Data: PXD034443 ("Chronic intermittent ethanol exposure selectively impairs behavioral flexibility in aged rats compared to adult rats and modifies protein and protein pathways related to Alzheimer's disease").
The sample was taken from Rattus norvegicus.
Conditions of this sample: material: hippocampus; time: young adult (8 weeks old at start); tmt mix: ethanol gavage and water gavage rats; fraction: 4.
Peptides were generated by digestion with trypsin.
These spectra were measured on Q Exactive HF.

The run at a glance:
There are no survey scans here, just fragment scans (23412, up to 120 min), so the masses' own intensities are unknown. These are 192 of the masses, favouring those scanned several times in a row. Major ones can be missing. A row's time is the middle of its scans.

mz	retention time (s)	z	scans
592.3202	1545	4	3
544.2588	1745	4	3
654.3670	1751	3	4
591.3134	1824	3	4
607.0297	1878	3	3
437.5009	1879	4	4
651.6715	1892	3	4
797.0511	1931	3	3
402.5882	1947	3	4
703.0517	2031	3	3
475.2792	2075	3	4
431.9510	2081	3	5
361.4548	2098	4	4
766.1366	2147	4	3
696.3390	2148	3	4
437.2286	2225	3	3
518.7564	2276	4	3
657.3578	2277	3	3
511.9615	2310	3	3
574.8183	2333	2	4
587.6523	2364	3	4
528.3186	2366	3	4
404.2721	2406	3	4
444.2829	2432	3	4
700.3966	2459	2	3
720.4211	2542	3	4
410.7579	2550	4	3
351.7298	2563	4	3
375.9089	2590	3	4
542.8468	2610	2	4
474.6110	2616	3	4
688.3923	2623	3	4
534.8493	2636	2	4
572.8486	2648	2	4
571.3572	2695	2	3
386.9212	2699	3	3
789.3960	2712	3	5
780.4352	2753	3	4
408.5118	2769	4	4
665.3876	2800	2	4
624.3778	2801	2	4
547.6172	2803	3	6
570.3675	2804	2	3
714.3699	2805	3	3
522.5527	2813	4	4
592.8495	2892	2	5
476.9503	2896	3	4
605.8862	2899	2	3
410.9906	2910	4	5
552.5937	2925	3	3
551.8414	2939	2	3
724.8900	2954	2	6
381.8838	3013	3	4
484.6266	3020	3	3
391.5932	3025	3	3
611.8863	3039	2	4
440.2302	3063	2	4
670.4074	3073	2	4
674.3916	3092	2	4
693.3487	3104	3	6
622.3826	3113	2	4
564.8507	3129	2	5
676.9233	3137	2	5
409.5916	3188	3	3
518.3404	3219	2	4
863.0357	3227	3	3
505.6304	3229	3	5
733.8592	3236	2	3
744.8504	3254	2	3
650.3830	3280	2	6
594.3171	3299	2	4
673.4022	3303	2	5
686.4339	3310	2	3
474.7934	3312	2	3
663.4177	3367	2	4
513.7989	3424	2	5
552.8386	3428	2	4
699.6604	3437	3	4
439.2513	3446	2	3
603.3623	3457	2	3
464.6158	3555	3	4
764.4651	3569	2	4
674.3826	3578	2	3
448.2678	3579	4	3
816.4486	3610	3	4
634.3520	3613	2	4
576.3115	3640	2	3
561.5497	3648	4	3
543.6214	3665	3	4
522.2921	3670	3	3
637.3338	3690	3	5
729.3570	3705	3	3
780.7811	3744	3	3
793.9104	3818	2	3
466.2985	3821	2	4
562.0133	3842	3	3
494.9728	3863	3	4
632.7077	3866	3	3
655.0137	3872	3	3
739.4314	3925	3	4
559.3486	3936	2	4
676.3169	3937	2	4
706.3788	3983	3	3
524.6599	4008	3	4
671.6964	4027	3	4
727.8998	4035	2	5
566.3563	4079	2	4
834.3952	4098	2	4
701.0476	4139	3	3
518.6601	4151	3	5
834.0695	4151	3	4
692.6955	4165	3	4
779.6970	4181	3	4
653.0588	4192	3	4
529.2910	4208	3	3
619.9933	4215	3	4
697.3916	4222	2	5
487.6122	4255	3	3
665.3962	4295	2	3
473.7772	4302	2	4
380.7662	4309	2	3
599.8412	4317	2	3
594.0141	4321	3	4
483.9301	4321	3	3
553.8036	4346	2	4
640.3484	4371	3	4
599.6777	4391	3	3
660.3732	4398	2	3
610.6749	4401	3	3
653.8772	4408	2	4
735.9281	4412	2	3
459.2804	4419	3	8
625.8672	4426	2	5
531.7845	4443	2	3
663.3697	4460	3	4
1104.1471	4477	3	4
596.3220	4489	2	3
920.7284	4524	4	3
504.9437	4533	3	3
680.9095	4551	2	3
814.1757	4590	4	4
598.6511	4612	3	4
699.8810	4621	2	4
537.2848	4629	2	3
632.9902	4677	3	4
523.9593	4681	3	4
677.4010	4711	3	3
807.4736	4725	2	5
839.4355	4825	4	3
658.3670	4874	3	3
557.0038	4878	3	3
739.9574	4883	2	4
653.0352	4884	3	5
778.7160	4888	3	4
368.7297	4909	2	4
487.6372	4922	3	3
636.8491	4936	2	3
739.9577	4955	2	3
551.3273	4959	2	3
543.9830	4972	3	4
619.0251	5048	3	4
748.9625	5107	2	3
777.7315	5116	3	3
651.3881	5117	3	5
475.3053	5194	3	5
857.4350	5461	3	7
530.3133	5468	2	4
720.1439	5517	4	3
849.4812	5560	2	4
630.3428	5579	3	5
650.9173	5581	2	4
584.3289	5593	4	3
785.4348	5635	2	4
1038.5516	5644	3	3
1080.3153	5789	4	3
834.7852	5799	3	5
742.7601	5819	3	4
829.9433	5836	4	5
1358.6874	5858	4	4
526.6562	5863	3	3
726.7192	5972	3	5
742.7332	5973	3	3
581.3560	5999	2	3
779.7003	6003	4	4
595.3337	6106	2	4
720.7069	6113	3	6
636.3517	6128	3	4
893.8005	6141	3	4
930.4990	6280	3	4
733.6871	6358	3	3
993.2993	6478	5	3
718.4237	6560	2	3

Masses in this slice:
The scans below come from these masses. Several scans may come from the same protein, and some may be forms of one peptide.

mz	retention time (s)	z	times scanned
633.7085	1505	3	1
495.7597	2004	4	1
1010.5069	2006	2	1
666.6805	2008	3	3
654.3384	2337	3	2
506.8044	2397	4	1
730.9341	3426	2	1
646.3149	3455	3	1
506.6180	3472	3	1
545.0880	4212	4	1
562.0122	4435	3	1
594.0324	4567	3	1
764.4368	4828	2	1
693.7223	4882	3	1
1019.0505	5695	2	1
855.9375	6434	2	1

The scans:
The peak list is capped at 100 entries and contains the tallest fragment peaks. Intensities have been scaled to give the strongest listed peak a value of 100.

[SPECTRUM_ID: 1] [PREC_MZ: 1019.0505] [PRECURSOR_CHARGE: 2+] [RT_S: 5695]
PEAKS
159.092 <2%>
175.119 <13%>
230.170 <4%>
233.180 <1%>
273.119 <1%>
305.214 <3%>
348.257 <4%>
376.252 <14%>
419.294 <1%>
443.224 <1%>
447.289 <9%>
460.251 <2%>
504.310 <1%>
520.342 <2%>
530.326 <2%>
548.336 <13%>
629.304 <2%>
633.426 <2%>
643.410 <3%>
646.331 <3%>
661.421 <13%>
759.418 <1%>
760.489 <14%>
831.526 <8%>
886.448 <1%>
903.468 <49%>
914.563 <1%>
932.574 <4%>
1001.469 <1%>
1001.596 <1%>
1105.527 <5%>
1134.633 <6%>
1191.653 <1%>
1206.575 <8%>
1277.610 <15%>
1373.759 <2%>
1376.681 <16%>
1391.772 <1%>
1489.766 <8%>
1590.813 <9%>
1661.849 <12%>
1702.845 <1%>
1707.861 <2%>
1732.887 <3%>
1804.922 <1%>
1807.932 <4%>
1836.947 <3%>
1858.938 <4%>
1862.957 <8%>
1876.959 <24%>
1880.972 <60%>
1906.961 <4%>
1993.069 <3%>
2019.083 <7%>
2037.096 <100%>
Putative peptide: [TMTpro]-AATIVATSDGSLWGLDR (0.99)
Fragment annotation: 175.119 is y1, 460.251 is y4, 646.331 is y5, 759.418 is y6, 903.468 is y8, 1105.527 is y10, 1206.575 is y11, 1277.610 is y12, 1376.681 is y13, 1489.766 is y14, 1590.813 is y15, 1661.849 is y16, 376.252 is b1, 447.289 is b2, 548.336 is b3, 661.421 is b4, 760.489 is b5, 831.526 is b6, 932.574 is b7, 1134.633 is b9, 1191.653 is b10, 1391.772 is b12, 273.119 is y2-NH3, 443.224 is y4-NH3, 629.304 is y5-NH3, 886.448 is y8-NH3, 1001.469 is y9-NH3, 530.326 is b3-H2O, 643.410 is b4-H2O, 914.563 is b7-H2O, 1001.596 is b8-H2O, 1373.759 is b12-H2O, 348.257 is a1, 419.294 is a2, 520.342 is a3, 633.426 is a4, 2037.096 is prec, 159.092 is W immonium, 305.214 is tag ion

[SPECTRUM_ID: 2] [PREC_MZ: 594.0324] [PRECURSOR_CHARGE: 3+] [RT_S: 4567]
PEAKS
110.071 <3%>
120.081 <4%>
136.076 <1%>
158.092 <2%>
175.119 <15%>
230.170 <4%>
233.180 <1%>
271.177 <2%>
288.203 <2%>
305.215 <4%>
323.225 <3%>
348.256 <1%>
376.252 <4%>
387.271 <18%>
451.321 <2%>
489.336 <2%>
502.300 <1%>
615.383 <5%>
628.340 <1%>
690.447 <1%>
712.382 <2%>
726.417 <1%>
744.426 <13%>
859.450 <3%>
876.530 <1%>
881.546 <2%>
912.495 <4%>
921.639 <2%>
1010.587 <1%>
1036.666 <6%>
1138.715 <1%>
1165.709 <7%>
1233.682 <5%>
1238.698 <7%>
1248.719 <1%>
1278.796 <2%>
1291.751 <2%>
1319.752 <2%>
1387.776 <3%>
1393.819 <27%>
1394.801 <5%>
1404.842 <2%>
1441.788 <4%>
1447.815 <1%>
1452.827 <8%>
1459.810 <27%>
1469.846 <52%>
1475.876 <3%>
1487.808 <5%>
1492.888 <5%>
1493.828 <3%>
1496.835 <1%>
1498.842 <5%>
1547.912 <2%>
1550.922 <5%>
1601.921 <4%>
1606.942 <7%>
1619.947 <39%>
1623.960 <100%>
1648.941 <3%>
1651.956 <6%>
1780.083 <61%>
Putative peptide: [TMTpro]-ALK[TMTpro]DEIDVLR (0.99)
Fragment annotation: 175.119 is y1, 288.203 is y2, 387.271 is y3, 502.300 is y4, 615.383 is y5, 744.426 is y6, 859.450 is y7, 1291.751 is y8, 1404.842 is y9, 376.252 is b1, 489.336 is b2, 921.639 is b3, 1036.666 is b4, 1165.709 is b5, 1278.796 is b6, 1393.819 is b7, 1492.888 is b8, 158.092 is y1-NH3, 271.177 is y2-NH3, 726.417 is y6-H2O, 348.256 is a1, 1780.083 is prec, 305.215 is tag ion

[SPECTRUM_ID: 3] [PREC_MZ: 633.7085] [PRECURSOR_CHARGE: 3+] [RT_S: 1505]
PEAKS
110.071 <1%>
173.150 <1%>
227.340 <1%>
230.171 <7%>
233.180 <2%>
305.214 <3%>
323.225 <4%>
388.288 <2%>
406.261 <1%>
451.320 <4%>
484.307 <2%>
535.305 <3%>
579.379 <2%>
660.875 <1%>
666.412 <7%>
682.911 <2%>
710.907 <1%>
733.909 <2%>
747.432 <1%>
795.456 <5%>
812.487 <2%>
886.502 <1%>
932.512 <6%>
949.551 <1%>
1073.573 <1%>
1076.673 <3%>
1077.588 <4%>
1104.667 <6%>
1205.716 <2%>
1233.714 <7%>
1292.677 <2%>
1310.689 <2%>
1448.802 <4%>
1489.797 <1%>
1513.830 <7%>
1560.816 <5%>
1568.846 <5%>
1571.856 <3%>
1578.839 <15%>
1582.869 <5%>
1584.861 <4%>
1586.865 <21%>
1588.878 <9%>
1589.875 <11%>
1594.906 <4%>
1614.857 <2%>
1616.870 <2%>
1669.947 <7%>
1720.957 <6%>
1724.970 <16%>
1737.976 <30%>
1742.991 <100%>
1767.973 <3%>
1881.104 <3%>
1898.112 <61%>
Putative peptide: [TMTpro]-TEK[TMTpro]HESQK[TMTpro] (0.90)
Fragment annotation: 451.320 is y1, 579.379 is y2, 666.412 is y3, 795.456 is y4, 932.512 is y5, 682.911 is y6++, 747.432 is y7++, 406.261 is b1, 535.305 is b2, 484.307 is b3++, 1104.667 is b4, 1233.714 is b5, 660.875 is b6++, 1448.802 is b7, 1076.673 is a4, 1205.716 is a5, 110.071 is H immonium, 305.214 is tag ion

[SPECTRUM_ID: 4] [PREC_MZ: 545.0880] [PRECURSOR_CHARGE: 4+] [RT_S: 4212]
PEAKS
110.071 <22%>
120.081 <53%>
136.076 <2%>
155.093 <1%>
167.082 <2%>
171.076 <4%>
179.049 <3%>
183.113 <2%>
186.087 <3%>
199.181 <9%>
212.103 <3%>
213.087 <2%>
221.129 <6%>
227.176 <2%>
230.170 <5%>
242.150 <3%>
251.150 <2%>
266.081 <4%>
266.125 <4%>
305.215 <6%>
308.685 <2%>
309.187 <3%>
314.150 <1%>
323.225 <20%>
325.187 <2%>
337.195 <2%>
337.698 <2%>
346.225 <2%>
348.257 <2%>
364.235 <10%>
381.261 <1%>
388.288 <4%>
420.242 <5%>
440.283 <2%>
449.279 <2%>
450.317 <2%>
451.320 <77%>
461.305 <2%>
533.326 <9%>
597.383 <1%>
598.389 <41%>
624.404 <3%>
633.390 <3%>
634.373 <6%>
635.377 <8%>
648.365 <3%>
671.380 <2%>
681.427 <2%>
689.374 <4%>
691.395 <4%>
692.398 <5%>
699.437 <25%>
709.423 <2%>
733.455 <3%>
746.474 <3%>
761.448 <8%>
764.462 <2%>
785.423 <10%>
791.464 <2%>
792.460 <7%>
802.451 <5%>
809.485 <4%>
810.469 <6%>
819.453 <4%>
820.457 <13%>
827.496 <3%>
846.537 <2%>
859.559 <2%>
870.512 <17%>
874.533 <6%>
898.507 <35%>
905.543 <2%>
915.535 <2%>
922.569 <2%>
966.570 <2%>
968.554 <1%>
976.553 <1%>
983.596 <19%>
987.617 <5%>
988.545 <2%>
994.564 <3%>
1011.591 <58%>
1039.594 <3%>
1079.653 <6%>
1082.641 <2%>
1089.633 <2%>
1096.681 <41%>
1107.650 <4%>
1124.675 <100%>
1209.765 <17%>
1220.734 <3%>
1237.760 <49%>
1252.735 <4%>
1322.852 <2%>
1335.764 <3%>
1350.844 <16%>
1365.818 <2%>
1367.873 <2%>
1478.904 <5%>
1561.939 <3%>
Putative peptide: [TMTpro]-LIHQTNLILQTFK[TMTpro] (0.99)
Fragment annotation: 451.320 is y1, 598.389 is y2, 699.437 is y3, 827.496 is y4, 449.279 is b5++, 1011.591 is b6, 1124.675 is b7, 1237.760 is b8, 1350.844 is b9, 1478.904 is b10, 681.427 is y3-H2O, 809.485 is y4-H2O, 810.469 is y4-NH3, 922.569 is y5-H2O, 994.564 is b6-NH3, 1107.650 is b7-NH3, 1220.734 is b8-NH3, 1561.939 is b11-H2O, 983.596 is a6, 1096.681 is a7, 1209.765 is a8, 1322.852 is a9, 199.181 is internal-LI-CO, 227.176 is internal-LI, 242.150 is internal-LQ, 251.150 is internal-IH, 266.125 is internal-HQ, 110.071 is H immonium, 120.081 is F immonium, 305.215 is tag ion

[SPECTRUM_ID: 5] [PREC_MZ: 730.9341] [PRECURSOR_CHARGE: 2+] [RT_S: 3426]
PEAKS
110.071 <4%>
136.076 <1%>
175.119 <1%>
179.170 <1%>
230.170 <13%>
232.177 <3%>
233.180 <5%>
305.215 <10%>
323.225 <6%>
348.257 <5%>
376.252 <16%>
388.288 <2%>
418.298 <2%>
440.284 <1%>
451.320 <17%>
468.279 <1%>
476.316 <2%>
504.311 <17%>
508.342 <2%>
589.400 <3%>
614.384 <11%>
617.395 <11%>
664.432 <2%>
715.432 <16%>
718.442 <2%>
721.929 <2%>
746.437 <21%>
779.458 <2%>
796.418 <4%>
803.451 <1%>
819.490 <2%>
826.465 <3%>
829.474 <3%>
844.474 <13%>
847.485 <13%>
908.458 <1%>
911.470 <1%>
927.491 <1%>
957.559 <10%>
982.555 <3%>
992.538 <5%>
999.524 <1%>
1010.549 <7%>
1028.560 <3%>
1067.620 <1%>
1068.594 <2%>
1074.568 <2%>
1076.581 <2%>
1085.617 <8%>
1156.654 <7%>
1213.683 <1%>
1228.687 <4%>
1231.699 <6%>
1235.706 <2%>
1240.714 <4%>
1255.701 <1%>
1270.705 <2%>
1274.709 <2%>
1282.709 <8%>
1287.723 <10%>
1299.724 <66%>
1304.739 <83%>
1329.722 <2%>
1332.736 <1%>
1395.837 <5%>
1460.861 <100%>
Putative peptide: [TMTpro]-AQLETYK[TMTpro] (0.99)
Fragment annotation: 451.320 is y1, 614.384 is y2, 715.432 is y3, 844.474 is y4, 957.559 is y5, 1085.617 is y6, 376.252 is b1, 504.311 is b2, 617.395 is b3, 746.437 is b4, 847.485 is b5, 1010.549 is b6, 826.465 is y4-H2O, 1068.594 is y6-NH3, 829.474 is b5-H2O, 992.538 is b6-H2O, 348.257 is a1, 476.316 is a2, 589.400 is a3, 718.442 is a4, 819.490 is a5, 982.555 is a6, 721.929 is prec-H2O++, 1460.861 is prec, 136.076 is Y immonium, 305.215 is tag ion

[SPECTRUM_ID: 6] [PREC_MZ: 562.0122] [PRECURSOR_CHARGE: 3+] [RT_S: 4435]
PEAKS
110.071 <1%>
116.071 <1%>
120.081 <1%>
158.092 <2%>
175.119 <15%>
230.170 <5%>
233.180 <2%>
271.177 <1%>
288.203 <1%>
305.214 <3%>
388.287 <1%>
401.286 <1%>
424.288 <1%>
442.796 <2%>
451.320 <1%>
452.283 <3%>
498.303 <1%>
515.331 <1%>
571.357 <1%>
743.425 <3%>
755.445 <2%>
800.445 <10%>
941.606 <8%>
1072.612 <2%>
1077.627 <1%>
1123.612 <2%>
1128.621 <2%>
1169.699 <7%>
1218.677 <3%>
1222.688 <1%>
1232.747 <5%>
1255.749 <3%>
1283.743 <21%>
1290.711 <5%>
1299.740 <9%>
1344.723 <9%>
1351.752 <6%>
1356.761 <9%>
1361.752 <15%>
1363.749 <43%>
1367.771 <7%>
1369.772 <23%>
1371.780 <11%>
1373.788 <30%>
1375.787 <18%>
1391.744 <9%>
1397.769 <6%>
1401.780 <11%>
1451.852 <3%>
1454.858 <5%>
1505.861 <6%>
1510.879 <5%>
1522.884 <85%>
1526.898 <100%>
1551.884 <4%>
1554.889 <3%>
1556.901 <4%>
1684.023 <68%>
Putative peptide: [TMTpro]-FK[TMTpro]GPMNILR (0.90)
Fragment annotation: 175.119 is y1, 288.203 is y2, 401.286 is y3, 515.331 is y4, 743.425 is y6, 800.445 is y7, 1232.747 is y8, 452.283 is b1, 442.796 is b2++, 941.606 is b3, 1169.699 is b5, 1283.743 is b6, 158.092 is y1-NH3, 271.177 is y2-NH3, 498.303 is y4-NH3, 424.288 is a1, 1255.749 is a6, 1684.023 is prec, 120.081 is F immonium, 305.214 is tag ion

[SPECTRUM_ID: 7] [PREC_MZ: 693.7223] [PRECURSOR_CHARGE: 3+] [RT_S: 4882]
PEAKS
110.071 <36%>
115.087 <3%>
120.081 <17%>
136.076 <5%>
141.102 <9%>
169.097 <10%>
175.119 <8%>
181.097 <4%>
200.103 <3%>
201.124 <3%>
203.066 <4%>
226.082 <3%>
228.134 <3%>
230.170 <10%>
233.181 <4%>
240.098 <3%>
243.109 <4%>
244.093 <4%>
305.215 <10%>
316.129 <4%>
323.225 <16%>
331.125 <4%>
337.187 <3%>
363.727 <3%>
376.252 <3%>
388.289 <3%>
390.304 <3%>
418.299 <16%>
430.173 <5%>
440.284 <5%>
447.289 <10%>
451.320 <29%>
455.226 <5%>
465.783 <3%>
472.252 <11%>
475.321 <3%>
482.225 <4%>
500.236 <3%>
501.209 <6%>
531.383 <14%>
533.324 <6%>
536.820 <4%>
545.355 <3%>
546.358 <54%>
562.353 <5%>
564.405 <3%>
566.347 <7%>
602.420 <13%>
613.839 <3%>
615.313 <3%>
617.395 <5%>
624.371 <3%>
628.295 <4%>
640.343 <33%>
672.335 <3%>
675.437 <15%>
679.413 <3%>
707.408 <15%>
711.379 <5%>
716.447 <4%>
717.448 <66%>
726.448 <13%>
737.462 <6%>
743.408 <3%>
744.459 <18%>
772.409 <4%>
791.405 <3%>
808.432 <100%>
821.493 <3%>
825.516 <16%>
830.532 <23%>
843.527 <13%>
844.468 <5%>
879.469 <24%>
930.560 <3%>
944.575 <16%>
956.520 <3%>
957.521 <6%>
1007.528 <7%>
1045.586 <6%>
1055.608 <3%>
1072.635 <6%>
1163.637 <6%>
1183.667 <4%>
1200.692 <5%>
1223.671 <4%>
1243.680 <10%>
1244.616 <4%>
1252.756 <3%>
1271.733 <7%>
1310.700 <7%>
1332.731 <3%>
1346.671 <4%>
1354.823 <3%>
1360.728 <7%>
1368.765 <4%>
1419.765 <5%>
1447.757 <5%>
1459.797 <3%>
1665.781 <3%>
Putative peptide: [TMTpro]-ILADLNQQAPAPAPAER (0.99)
Fragment annotation: 175.119 is y1, 472.252 is y4, 640.343 is y6, 711.379 is y7, 808.432 is y8, 879.469 is y9, 1007.528 is y10, 418.299 is b1, 531.383 is b2, 602.420 is b3, 717.448 is b4, 830.532 is b5, 944.575 is b6, 1072.635 is b7, 1200.692 is b8, 1271.733 is b9, 455.226 is y4-NH3, 791.405 is y8-NH3, 1055.608 is b7-NH3, 1183.667 is b8-NH3, 390.304 is a1, 141.102 is internal-AP-CO, 169.097 is internal-AP, 200.103 is internal-QA, 228.134 is internal-LN, 243.109 is internal-NQ, 337.187 is internal-APAP, 305.215 is tag ion

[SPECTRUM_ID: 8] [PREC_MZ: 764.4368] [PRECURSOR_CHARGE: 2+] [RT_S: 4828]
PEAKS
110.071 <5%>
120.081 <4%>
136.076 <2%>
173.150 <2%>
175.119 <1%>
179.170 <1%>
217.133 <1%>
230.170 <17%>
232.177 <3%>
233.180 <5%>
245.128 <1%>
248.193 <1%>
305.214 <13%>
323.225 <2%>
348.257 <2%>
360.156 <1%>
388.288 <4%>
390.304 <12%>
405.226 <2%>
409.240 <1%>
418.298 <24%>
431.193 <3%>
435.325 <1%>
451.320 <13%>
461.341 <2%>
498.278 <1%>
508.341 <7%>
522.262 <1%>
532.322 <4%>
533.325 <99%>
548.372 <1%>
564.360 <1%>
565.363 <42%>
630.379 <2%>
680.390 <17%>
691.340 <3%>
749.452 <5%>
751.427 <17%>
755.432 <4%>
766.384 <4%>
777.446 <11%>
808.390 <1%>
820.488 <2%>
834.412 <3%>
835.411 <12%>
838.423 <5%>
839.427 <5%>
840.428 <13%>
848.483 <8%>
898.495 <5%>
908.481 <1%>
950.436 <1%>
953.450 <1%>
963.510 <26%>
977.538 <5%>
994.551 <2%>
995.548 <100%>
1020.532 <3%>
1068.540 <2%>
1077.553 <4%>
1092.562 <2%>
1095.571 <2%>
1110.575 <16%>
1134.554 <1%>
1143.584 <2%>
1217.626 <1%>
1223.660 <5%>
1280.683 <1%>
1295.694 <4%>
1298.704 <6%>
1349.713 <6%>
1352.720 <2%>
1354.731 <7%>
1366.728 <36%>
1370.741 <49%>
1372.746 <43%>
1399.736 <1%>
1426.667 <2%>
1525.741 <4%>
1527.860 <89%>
Putative peptide: [TMTpro]-LDPFADGGK[TMTpro] (0.99)
Fragment annotation: 451.320 is y1, 508.341 is y2, 565.363 is y3, 680.390 is y4, 751.427 is y5, 898.495 is y6, 995.548 is y7, 498.278 is y7++, 1110.575 is y8, 418.298 is b1, 533.325 is b2, 630.379 is b3, 777.446 is b4, 848.483 is b5, 963.510 is b6, 1020.532 is b7, 1077.553 is b8, 977.538 is y7-H2O, 1092.562 is y8-H2O, 390.304 is a1, 749.452 is a4, 820.488 is a5, 755.432 is prec-H2O++, 1527.860 is prec, 217.133 is internal-PF-CO, 245.128 is internal-PF, 360.156 is internal-DPF, 431.193 is internal-DPFA, 120.081 is F immonium, 305.214 is tag ion

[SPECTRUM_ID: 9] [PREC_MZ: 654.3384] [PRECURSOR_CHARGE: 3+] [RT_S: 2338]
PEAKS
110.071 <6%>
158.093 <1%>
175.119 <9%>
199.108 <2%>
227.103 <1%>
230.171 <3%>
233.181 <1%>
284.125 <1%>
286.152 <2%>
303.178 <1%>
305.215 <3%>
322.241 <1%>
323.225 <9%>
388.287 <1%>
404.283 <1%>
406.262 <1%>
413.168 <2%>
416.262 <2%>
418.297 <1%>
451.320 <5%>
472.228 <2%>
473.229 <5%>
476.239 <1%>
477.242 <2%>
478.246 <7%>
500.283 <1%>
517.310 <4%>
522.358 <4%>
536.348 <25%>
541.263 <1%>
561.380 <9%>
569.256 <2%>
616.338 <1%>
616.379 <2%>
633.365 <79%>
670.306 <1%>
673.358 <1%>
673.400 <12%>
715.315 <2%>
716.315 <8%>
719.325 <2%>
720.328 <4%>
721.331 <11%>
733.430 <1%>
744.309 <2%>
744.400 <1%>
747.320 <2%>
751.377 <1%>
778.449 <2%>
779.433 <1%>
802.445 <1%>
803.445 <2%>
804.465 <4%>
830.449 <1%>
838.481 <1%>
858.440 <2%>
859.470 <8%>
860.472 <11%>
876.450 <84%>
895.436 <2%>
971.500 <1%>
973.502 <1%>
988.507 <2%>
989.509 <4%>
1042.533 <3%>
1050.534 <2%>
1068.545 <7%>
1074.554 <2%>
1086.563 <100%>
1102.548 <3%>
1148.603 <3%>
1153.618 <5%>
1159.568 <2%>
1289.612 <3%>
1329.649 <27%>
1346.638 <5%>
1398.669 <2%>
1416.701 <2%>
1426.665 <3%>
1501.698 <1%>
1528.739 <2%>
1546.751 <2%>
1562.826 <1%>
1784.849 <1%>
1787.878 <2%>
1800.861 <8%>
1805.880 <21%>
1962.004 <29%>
Putative peptide: [TMTpro]-RGDGADPEGEGVTLQR (0.99)
Fragment annotation: 175.119 is y1, 303.178 is y2, 416.262 is y3, 517.310 is y4, 616.379 is y5, 673.400 is y6, 802.445 is y7, 859.470 is y8, 988.507 is y9, 633.365 is b3, 876.450 is b6, 973.502 is b7, 1102.548 is b8, 1159.568 is b9, 158.093 is y1-NH3, 286.152 is y2-NH3, 500.283 is y4-NH3, 616.338 is b3-NH3, 673.358 is b4-NH3, 744.400 is b5-NH3, 858.440 is b6-H2O, 478.246 is b7-H2O++, 1074.554 is a8, 284.125 is internal-ADP, 413.168 is internal-ADPE, 569.256 is internal-PEGEGV, 305.215 is tag ion

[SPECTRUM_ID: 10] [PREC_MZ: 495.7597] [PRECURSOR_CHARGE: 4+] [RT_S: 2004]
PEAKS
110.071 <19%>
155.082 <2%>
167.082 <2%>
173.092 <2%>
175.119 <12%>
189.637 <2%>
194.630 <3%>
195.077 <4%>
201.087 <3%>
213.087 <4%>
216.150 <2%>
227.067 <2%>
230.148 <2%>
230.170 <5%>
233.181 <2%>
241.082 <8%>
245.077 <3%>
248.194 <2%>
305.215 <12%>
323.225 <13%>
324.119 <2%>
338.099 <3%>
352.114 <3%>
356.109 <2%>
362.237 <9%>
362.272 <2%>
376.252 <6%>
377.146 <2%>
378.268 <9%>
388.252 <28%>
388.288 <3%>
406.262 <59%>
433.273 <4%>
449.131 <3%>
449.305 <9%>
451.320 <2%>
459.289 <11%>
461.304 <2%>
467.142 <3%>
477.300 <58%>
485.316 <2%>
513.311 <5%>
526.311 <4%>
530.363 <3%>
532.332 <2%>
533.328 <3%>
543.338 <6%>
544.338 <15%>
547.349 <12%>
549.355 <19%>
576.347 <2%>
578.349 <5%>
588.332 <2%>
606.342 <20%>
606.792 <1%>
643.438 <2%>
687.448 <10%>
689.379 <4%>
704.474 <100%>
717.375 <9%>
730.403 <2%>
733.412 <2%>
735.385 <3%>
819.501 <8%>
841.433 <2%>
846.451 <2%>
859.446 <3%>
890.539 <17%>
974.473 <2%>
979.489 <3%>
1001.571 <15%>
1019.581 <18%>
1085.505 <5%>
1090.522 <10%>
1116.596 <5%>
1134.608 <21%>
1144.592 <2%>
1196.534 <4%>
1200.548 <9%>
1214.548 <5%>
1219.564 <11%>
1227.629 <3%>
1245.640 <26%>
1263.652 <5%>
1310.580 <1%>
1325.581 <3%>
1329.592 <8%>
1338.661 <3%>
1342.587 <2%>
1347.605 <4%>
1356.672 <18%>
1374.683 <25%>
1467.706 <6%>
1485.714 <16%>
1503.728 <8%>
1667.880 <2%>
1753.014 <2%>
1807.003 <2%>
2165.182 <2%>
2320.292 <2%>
Putative peptide: [TMTpro]-TAEEE[Dehydrated]DEADPK[TMTpro]R (0.40) or [TMTpro]-TAEE[Dehydrated]EDEADPK[TMTpro]R (0.30) or [TMTpro]-TAEEED[Dehydrated]EADPK[TMTpro]R (0.15)
Positional isomers that this scan does not fully resolve.
Fragment annotation (first sequence): 175.119 is y1, 704.474 is y3, 819.501 is y4, 890.539 is y5, 1019.581 is y6, 1134.608 is y7, 1245.640 is y8, 1374.683 is y9, 1503.728 is y10, 406.262 is b1, 477.300 is b2, 606.342 is b3, 735.385 is b4, 687.448 is y3-NH3, 1001.571 is y6-H2O, 1116.596 is y7-H2O, 1227.629 is y8-H2O, 1356.672 is y9-H2O, 1485.714 is y10-H2O, 459.289 is b2-H2O, 588.332 is b3-H2O, 717.375 is b4-H2O, 378.268 is a1, 449.305 is a2, 578.349 is a3, 173.092 is internal-AE-CO, 201.087 is internal-AE, 213.087 is internal-DP, 227.067 is internal-E[Dehydrated]D, 241.082 is internal-EE[Dehydrated], 245.077 is internal-DE, 338.099 is internal-EE[Dehydrated]D-H2O, 356.109 is internal-EE[Dehydrated]D, 530.363 is internal-PK[TMTpro], 305.215 is tag ion

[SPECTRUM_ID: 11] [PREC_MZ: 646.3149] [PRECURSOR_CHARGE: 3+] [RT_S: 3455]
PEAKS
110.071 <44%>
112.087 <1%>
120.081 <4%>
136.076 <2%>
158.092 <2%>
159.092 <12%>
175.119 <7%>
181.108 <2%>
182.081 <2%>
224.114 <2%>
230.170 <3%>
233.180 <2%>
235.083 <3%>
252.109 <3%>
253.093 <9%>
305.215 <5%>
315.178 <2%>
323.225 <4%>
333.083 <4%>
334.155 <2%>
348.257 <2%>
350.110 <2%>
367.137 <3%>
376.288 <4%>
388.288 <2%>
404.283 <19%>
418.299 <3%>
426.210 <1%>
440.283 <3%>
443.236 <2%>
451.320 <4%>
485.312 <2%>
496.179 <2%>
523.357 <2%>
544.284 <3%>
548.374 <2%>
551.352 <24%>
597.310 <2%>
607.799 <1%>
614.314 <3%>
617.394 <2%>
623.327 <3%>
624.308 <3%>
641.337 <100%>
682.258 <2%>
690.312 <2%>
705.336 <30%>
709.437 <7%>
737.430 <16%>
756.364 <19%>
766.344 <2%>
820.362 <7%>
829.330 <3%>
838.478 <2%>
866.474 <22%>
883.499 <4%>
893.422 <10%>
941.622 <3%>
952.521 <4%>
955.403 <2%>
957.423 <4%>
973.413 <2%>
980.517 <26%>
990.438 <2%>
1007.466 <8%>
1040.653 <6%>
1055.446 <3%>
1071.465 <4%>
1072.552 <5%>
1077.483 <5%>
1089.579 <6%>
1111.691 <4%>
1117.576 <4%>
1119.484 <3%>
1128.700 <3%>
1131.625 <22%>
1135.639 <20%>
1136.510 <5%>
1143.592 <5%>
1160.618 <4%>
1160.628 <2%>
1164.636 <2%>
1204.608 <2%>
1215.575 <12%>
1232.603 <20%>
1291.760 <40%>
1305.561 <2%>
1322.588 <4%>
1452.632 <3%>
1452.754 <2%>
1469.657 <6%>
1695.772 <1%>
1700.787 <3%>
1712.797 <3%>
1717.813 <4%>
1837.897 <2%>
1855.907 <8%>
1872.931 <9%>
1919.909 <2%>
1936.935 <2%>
Putative peptide: [TMTpro]-VFWENHDPTQGM[Oxidation]R (0.99)
Fragment annotation: 175.119 is y1, 705.336 is y6, 820.362 is y7, 957.423 is y8, 1071.465 is y9, 404.283 is b1, 551.352 is b2, 737.430 is b3, 866.474 is b4, 980.517 is b5, 1117.576 is b6, 1232.603 is b7, 158.092 is y1-NH3, 315.178 is y3-CH4SO, 443.236 is y4-CH4SO, 544.284 is y5-CH4SO, 641.337 is y6-CH4SO, 756.364 is y7-CH4SO, 893.422 is y8-CH4SO, 1007.466 is y9-CH4SO, 1136.510 is y10-CH4SO, 1322.588 is y11-CH4SO, 1469.657 is y12-CH4SO, 1215.575 is b7-NH3, 607.799 is b7-H2O++, 376.288 is a1, 523.357 is a2, 709.437 is a3, 838.478 is a4, 952.521 is a5, 1089.579 is a6, 1204.608 is a7, 1936.935 is prec, 367.137 is internal-NHD, 496.179 is internal-ENHD, 110.071 is H immonium, 112.087 is R-NH3 immonium, 120.081 is F immonium, 159.092 is W immonium, 305.215 is tag ion

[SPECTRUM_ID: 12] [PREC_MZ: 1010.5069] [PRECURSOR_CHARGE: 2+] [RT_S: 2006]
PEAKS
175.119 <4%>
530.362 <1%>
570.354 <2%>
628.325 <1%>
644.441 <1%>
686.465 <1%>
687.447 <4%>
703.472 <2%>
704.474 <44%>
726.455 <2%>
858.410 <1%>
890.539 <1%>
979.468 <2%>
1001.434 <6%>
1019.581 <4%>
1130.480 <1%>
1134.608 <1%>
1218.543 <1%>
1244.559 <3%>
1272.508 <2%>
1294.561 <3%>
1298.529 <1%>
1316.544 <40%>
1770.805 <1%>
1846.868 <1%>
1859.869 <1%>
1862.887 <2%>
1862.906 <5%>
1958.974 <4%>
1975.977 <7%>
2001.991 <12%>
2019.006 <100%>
Putative peptide: [TMTpro]-TAEEEDEADPK[TMTpro]R plus a sodium ion in place of a proton (+21.982 Da), site not determined (0.90)
Fragment annotation: 175.119 is y1, 704.474 is y3, 890.539 is y5, 1019.581 is y6, 1134.608 is y7, 628.325 is b3, 1001.434 is b6, 1130.480 is b7, 1316.544 is b9, 686.465 is y3-H2O, 687.447 is y3-NH3, 1298.529 is b9-H2O, 530.362 is internal-PK[TMTpro]

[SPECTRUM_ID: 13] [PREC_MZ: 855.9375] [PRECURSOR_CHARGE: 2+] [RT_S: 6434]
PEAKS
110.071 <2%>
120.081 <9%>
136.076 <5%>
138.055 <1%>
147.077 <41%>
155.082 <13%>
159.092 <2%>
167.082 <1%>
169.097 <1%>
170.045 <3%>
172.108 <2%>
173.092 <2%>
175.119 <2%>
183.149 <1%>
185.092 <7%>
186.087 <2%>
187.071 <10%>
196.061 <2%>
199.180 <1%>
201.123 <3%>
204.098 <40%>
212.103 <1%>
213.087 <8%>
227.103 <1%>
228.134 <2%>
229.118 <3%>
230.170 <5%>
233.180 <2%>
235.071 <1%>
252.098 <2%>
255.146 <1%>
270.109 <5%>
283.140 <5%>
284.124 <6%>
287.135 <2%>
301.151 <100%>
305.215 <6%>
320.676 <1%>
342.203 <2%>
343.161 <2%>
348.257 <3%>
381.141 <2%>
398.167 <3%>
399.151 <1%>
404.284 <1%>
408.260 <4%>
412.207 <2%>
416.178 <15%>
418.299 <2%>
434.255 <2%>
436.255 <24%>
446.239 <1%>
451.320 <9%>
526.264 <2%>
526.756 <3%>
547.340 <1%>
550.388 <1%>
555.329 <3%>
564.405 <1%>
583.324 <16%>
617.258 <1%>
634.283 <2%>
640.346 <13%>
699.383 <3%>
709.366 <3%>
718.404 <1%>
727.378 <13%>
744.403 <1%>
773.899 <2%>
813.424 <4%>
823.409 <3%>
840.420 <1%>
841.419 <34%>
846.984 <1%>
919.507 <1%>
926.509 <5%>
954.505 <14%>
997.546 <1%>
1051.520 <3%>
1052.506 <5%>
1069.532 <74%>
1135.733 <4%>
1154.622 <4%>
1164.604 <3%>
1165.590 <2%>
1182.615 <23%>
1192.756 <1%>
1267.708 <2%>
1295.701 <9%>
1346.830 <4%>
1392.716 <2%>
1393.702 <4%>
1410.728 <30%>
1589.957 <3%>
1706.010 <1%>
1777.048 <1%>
Putative peptide: [TMTpro]-MFGSNLDLLDPGQ (0.99)
Fragment annotation: 147.077 is y1, 204.098 is y2, 301.151 is y3, 416.178 is y4, 436.255 is b1, 583.324 is b2, 640.346 is b3, 727.378 is b4, 841.419 is b5, 954.505 is b6, 1069.532 is b7, 1182.615 is b8, 1295.701 is b9, 1410.728 is b10, 186.087 is y2-H2O, 187.071 is y2-NH3, 283.140 is y3-H2O, 284.124 is y3-NH3, 398.167 is y4-H2O, 399.151 is y4-NH3, 709.366 is b4-H2O, 823.409 is b5-H2O, 1051.520 is b7-H2O, 1052.506 is b7-NH3, 1164.604 is b8-H2O, 1165.590 is b8-NH3, 1392.716 is b10-H2O, 1393.702 is b10-NH3, 408.260 is a1, 555.329 is a2, 699.383 is a4, 813.424 is a5, 926.509 is a6, 1154.622 is a8, 1267.708 is a9, 155.082 is internal-PG, 185.092 is internal-DP-CO, 201.123 is internal-LD-CO, 213.087 is internal-DP, 228.134 is internal-NL, 229.118 is internal-LD, 270.109 is internal-DPG, 342.203 is internal-LDL, 343.161 is internal-NLD, 120.081 is F immonium, 305.215 is tag ion

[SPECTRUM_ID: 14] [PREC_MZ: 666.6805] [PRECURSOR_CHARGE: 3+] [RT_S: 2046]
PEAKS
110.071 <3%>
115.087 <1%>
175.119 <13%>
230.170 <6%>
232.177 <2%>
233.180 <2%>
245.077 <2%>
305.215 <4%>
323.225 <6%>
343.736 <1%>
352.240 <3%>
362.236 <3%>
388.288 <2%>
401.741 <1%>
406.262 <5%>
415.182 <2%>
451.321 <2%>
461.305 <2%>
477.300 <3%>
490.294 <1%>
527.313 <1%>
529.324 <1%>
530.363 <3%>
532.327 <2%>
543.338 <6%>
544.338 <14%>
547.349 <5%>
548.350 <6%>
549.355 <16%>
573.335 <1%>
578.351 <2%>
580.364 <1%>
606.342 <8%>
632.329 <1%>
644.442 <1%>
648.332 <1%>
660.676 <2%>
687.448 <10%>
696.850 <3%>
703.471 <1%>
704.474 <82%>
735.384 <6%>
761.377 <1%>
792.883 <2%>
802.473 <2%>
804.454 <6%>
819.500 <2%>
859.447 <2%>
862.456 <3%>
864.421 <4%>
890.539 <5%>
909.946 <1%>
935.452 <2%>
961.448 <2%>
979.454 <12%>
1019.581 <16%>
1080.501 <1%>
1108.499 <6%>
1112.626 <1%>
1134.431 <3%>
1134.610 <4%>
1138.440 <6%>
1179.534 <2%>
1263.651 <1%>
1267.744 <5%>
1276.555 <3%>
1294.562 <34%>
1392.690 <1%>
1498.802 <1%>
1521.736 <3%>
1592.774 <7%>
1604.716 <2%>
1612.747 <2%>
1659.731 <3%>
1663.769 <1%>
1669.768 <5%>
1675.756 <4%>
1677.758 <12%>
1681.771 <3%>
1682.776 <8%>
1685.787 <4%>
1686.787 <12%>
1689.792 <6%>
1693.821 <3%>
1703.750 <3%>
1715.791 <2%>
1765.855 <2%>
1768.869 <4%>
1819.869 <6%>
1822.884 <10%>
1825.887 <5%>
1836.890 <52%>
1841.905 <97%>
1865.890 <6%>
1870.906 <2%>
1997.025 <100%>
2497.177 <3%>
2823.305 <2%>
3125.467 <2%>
Against scan 12, the neutral mass is about 21.98 Da lighter. Shared peaks include scan 12's y1, y3, y5, y6 and y7. Shifted by that mass: scan 12's b3 to 606.342, b6 to 979.454, b7 to 1108.499, b9 to 1294.562.
Putative peptide: [TMTpro]-TAEEEDEADPK[TMTpro]R (0.99)
Fragment annotation: 175.119 is y1, 704.474 is y3, 819.500 is y4, 890.539 is y5, 1019.581 is y6, 1134.610 is y7, 1263.651 is y8, 632.329 is y8++, 1392.690 is y9, 696.850 is y9++, 1521.736 is y10, 761.377 is y10++, 1592.774 is y11, 406.262 is b1, 477.300 is b2, 606.342 is b3, 735.384 is b4, 864.421 is b5, 979.454 is b6, 1108.499 is b7, 1179.534 is b8, 1294.562 is b9, 687.448 is y3-NH3, 802.473 is y4-NH3, 401.741 is y4-NH3++, 961.448 is b6-H2O, 1276.555 is b9-H2O, 578.351 is a3, 1080.501 is a7, 660.676 is prec-H2O+++, 305.215 is tag ion

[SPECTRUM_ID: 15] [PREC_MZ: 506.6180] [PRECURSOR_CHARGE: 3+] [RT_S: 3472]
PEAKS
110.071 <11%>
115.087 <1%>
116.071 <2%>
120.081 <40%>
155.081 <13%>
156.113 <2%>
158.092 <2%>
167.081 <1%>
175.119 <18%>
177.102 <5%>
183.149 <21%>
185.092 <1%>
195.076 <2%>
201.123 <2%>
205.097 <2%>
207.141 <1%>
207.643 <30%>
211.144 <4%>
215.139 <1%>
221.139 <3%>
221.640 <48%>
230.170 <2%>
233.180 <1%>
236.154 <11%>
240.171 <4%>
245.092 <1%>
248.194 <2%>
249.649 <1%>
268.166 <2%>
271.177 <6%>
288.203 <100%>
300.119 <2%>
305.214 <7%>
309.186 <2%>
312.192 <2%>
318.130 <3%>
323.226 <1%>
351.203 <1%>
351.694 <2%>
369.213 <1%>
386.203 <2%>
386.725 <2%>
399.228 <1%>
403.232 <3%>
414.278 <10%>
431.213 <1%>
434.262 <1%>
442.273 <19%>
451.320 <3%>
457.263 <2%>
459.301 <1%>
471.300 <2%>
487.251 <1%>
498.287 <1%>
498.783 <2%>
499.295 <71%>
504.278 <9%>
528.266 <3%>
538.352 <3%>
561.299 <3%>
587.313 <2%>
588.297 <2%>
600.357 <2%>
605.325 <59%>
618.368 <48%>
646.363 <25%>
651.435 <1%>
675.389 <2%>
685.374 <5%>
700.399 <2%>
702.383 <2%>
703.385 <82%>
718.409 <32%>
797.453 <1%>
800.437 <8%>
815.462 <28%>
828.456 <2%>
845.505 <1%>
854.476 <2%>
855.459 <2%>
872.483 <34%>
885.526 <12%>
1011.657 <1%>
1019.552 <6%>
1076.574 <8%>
Putative peptide: [TMTpro]-HGFGPITTDIR (0.99)
Fragment annotation: 175.119 is y1, 288.203 is y2, 403.232 is y3, 504.278 is y4, 605.325 is y5, 718.409 is y6, 815.462 is y7, 872.483 is y8, 1019.552 is y9, 1076.574 is y10, 442.273 is b1, 221.640 is b1++, 499.295 is b2, 646.363 is b3, 703.385 is b4, 800.437 is b5, 457.263 is b6++, 158.092 is y1-NH3, 271.177 is y2-NH3, 386.203 is y3-NH3, 487.251 is y4-NH3, 587.313 is y5-H2O, 588.297 is y5-NH3, 700.399 is y6-H2O, 797.453 is y7-H2O, 399.228 is y7-H2O++, 854.476 is y8-H2O, 855.459 is y8-NH3, 685.374 is b4-H2O, 498.783 is b7-H2O++, 414.278 is a1, 471.300 is a2, 618.368 is a3, 675.389 is a4, 155.081 is internal-GP, 177.102 is internal-GF-CO, 183.149 is internal-PI-CO, 205.097 is internal-GF, 211.144 is internal-PI, 215.139 is internal-IT, 268.166 is internal-GPI, 300.119 is internal-TTD-H2O, 312.192 is internal-PIT, 318.130 is internal-TTD, 369.213 is internal-GPIT, 431.213 is internal-ITTD, 528.266 is internal-PITTD, 110.071 is H immonium, 120.081 is F immonium, 305.214 is tag ion

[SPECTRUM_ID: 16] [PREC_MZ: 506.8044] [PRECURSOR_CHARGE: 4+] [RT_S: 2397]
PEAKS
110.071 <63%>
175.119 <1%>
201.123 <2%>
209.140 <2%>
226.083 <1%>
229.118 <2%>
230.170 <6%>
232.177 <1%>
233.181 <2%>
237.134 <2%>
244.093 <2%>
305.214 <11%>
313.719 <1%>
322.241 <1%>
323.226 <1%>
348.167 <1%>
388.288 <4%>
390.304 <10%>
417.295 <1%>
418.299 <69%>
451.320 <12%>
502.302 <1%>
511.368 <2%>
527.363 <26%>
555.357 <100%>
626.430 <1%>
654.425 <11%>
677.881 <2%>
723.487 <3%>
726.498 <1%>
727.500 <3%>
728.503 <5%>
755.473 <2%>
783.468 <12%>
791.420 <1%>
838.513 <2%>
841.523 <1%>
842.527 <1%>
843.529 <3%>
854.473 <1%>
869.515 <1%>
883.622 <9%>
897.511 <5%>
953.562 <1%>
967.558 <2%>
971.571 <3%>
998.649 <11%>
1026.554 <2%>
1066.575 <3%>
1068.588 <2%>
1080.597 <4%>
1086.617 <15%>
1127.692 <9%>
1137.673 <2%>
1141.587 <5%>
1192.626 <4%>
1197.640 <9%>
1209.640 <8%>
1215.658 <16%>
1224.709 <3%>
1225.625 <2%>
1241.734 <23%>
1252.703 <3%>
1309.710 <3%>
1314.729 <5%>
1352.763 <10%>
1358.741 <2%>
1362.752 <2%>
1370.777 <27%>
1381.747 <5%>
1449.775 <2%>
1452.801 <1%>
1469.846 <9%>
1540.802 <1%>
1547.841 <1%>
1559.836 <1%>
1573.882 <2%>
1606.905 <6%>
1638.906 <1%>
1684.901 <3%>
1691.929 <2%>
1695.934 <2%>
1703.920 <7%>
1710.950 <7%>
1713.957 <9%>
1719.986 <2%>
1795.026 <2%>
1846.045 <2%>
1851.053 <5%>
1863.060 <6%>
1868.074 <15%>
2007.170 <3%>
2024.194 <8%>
Putative peptide: [TMTpro]-LHVENEDK[TMTpro]K[TMTpro] (0.99)
Fragment annotation: 451.320 is y1, 883.622 is y2, 998.649 is y3, 1127.692 is y4, 1241.734 is y5, 1370.777 is y6, 1469.846 is y7, 1606.905 is y8, 418.299 is b1, 555.357 is b2, 654.425 is b3, 783.468 is b4, 897.511 is b5, 1026.554 is b6, 1141.587 is b7, 1573.882 is b8, 1224.709 is y5-NH3, 1352.763 is y6-H2O, 390.304 is a1, 527.363 is a2, 626.430 is a3, 755.473 is a4, 869.515 is a5, 502.302 is prec-H2O++++, 2024.194 is prec, 201.123 is internal-VE-CO, 209.140 is internal-HV-CO, 226.083 is internal-EN-H2O, 229.118 is internal-VE, 237.134 is internal-HV, 244.093 is internal-EN, 791.420 is internal-NEDK[TMTpro], 110.071 is H immonium, 305.214 is tag ion

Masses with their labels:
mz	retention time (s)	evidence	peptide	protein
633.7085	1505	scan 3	[TMTpro]-TEK[TMTpro]HESQK[TMTpro]	Cttn
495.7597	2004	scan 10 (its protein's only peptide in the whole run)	[TMTpro]-TAEEE[Dehydrated]DEADPK[TMTpro]R (site uncertain)	Ptms (rests on one peptide)
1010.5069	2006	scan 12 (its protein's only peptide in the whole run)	[TMTpro]-TAEEEDEADPK[TMTpro]R with a sodium ion in place of a proton (+21.982 Da); the site is not settled	Ptms (rests on one peptide)
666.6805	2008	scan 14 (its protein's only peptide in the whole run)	[TMTpro]-TAEEEDEADPK[TMTpro]R	Ptms (rests on one peptide)
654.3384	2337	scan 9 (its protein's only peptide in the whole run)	[TMTpro]-RGDGADPEGEGVTLQR	Slc7a5 (rests on one peptide)
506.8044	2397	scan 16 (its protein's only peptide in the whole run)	[TMTpro]-LHVENEDK[TMTpro]K[TMTpro]	Arcn1 (rests on one peptide)
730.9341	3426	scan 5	[TMTpro]-AQLETYK[TMTpro]	Hook1
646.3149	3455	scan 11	[TMTpro]-VFWENHDPTQGM[Oxidation]R	Msra
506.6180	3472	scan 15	[TMTpro]-HGFGPITTDIR	Msra
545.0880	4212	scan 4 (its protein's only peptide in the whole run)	[TMTpro]-LIHQTNLILQTFK[TMTpro]	Pdcd10 (rests on one peptide)
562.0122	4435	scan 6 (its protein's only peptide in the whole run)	[TMTpro]-FK[TMTpro]GPMNILR	Gabra2 (rests on one peptide)
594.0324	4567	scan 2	[TMTpro]-ALK[TMTpro]DEIDVLR	Hook1
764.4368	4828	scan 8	[TMTpro]-LDPFADGGK[TMTpro]	Sf3b1
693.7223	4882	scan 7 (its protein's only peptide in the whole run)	[TMTpro]-ILADLNQQAPAPAPAER	Klf13 (rests on one peptide)
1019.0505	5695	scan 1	[TMTpro]-AATIVATSDGSLWGLDR	Prkar2a
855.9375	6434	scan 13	[TMTpro]-MFGSNLDLLDPGQ	Prkar2a

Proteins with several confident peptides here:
- Scans 1 and 13: 2 peptides of cAMP-dependent protein kinase type II-alpha regulatory subunit (Prkar2a, P12368). These scans cover residues 215-231 and 389-401 of its 401 residues.
- Scans 2 and 5: 2 peptides of Hook microtubule-tethering protein 1 (Hook1, A0ABK0LH30). These scans cover residues 306-315 and 374-380 of its 733 residues.
- Scans 11 and 15: 2 peptides of Mitochondrial peptide methionine sulfoxide reductase (Msra, Q923M1). These scans cover residues 134-146 and 184-194 of its 233 residues.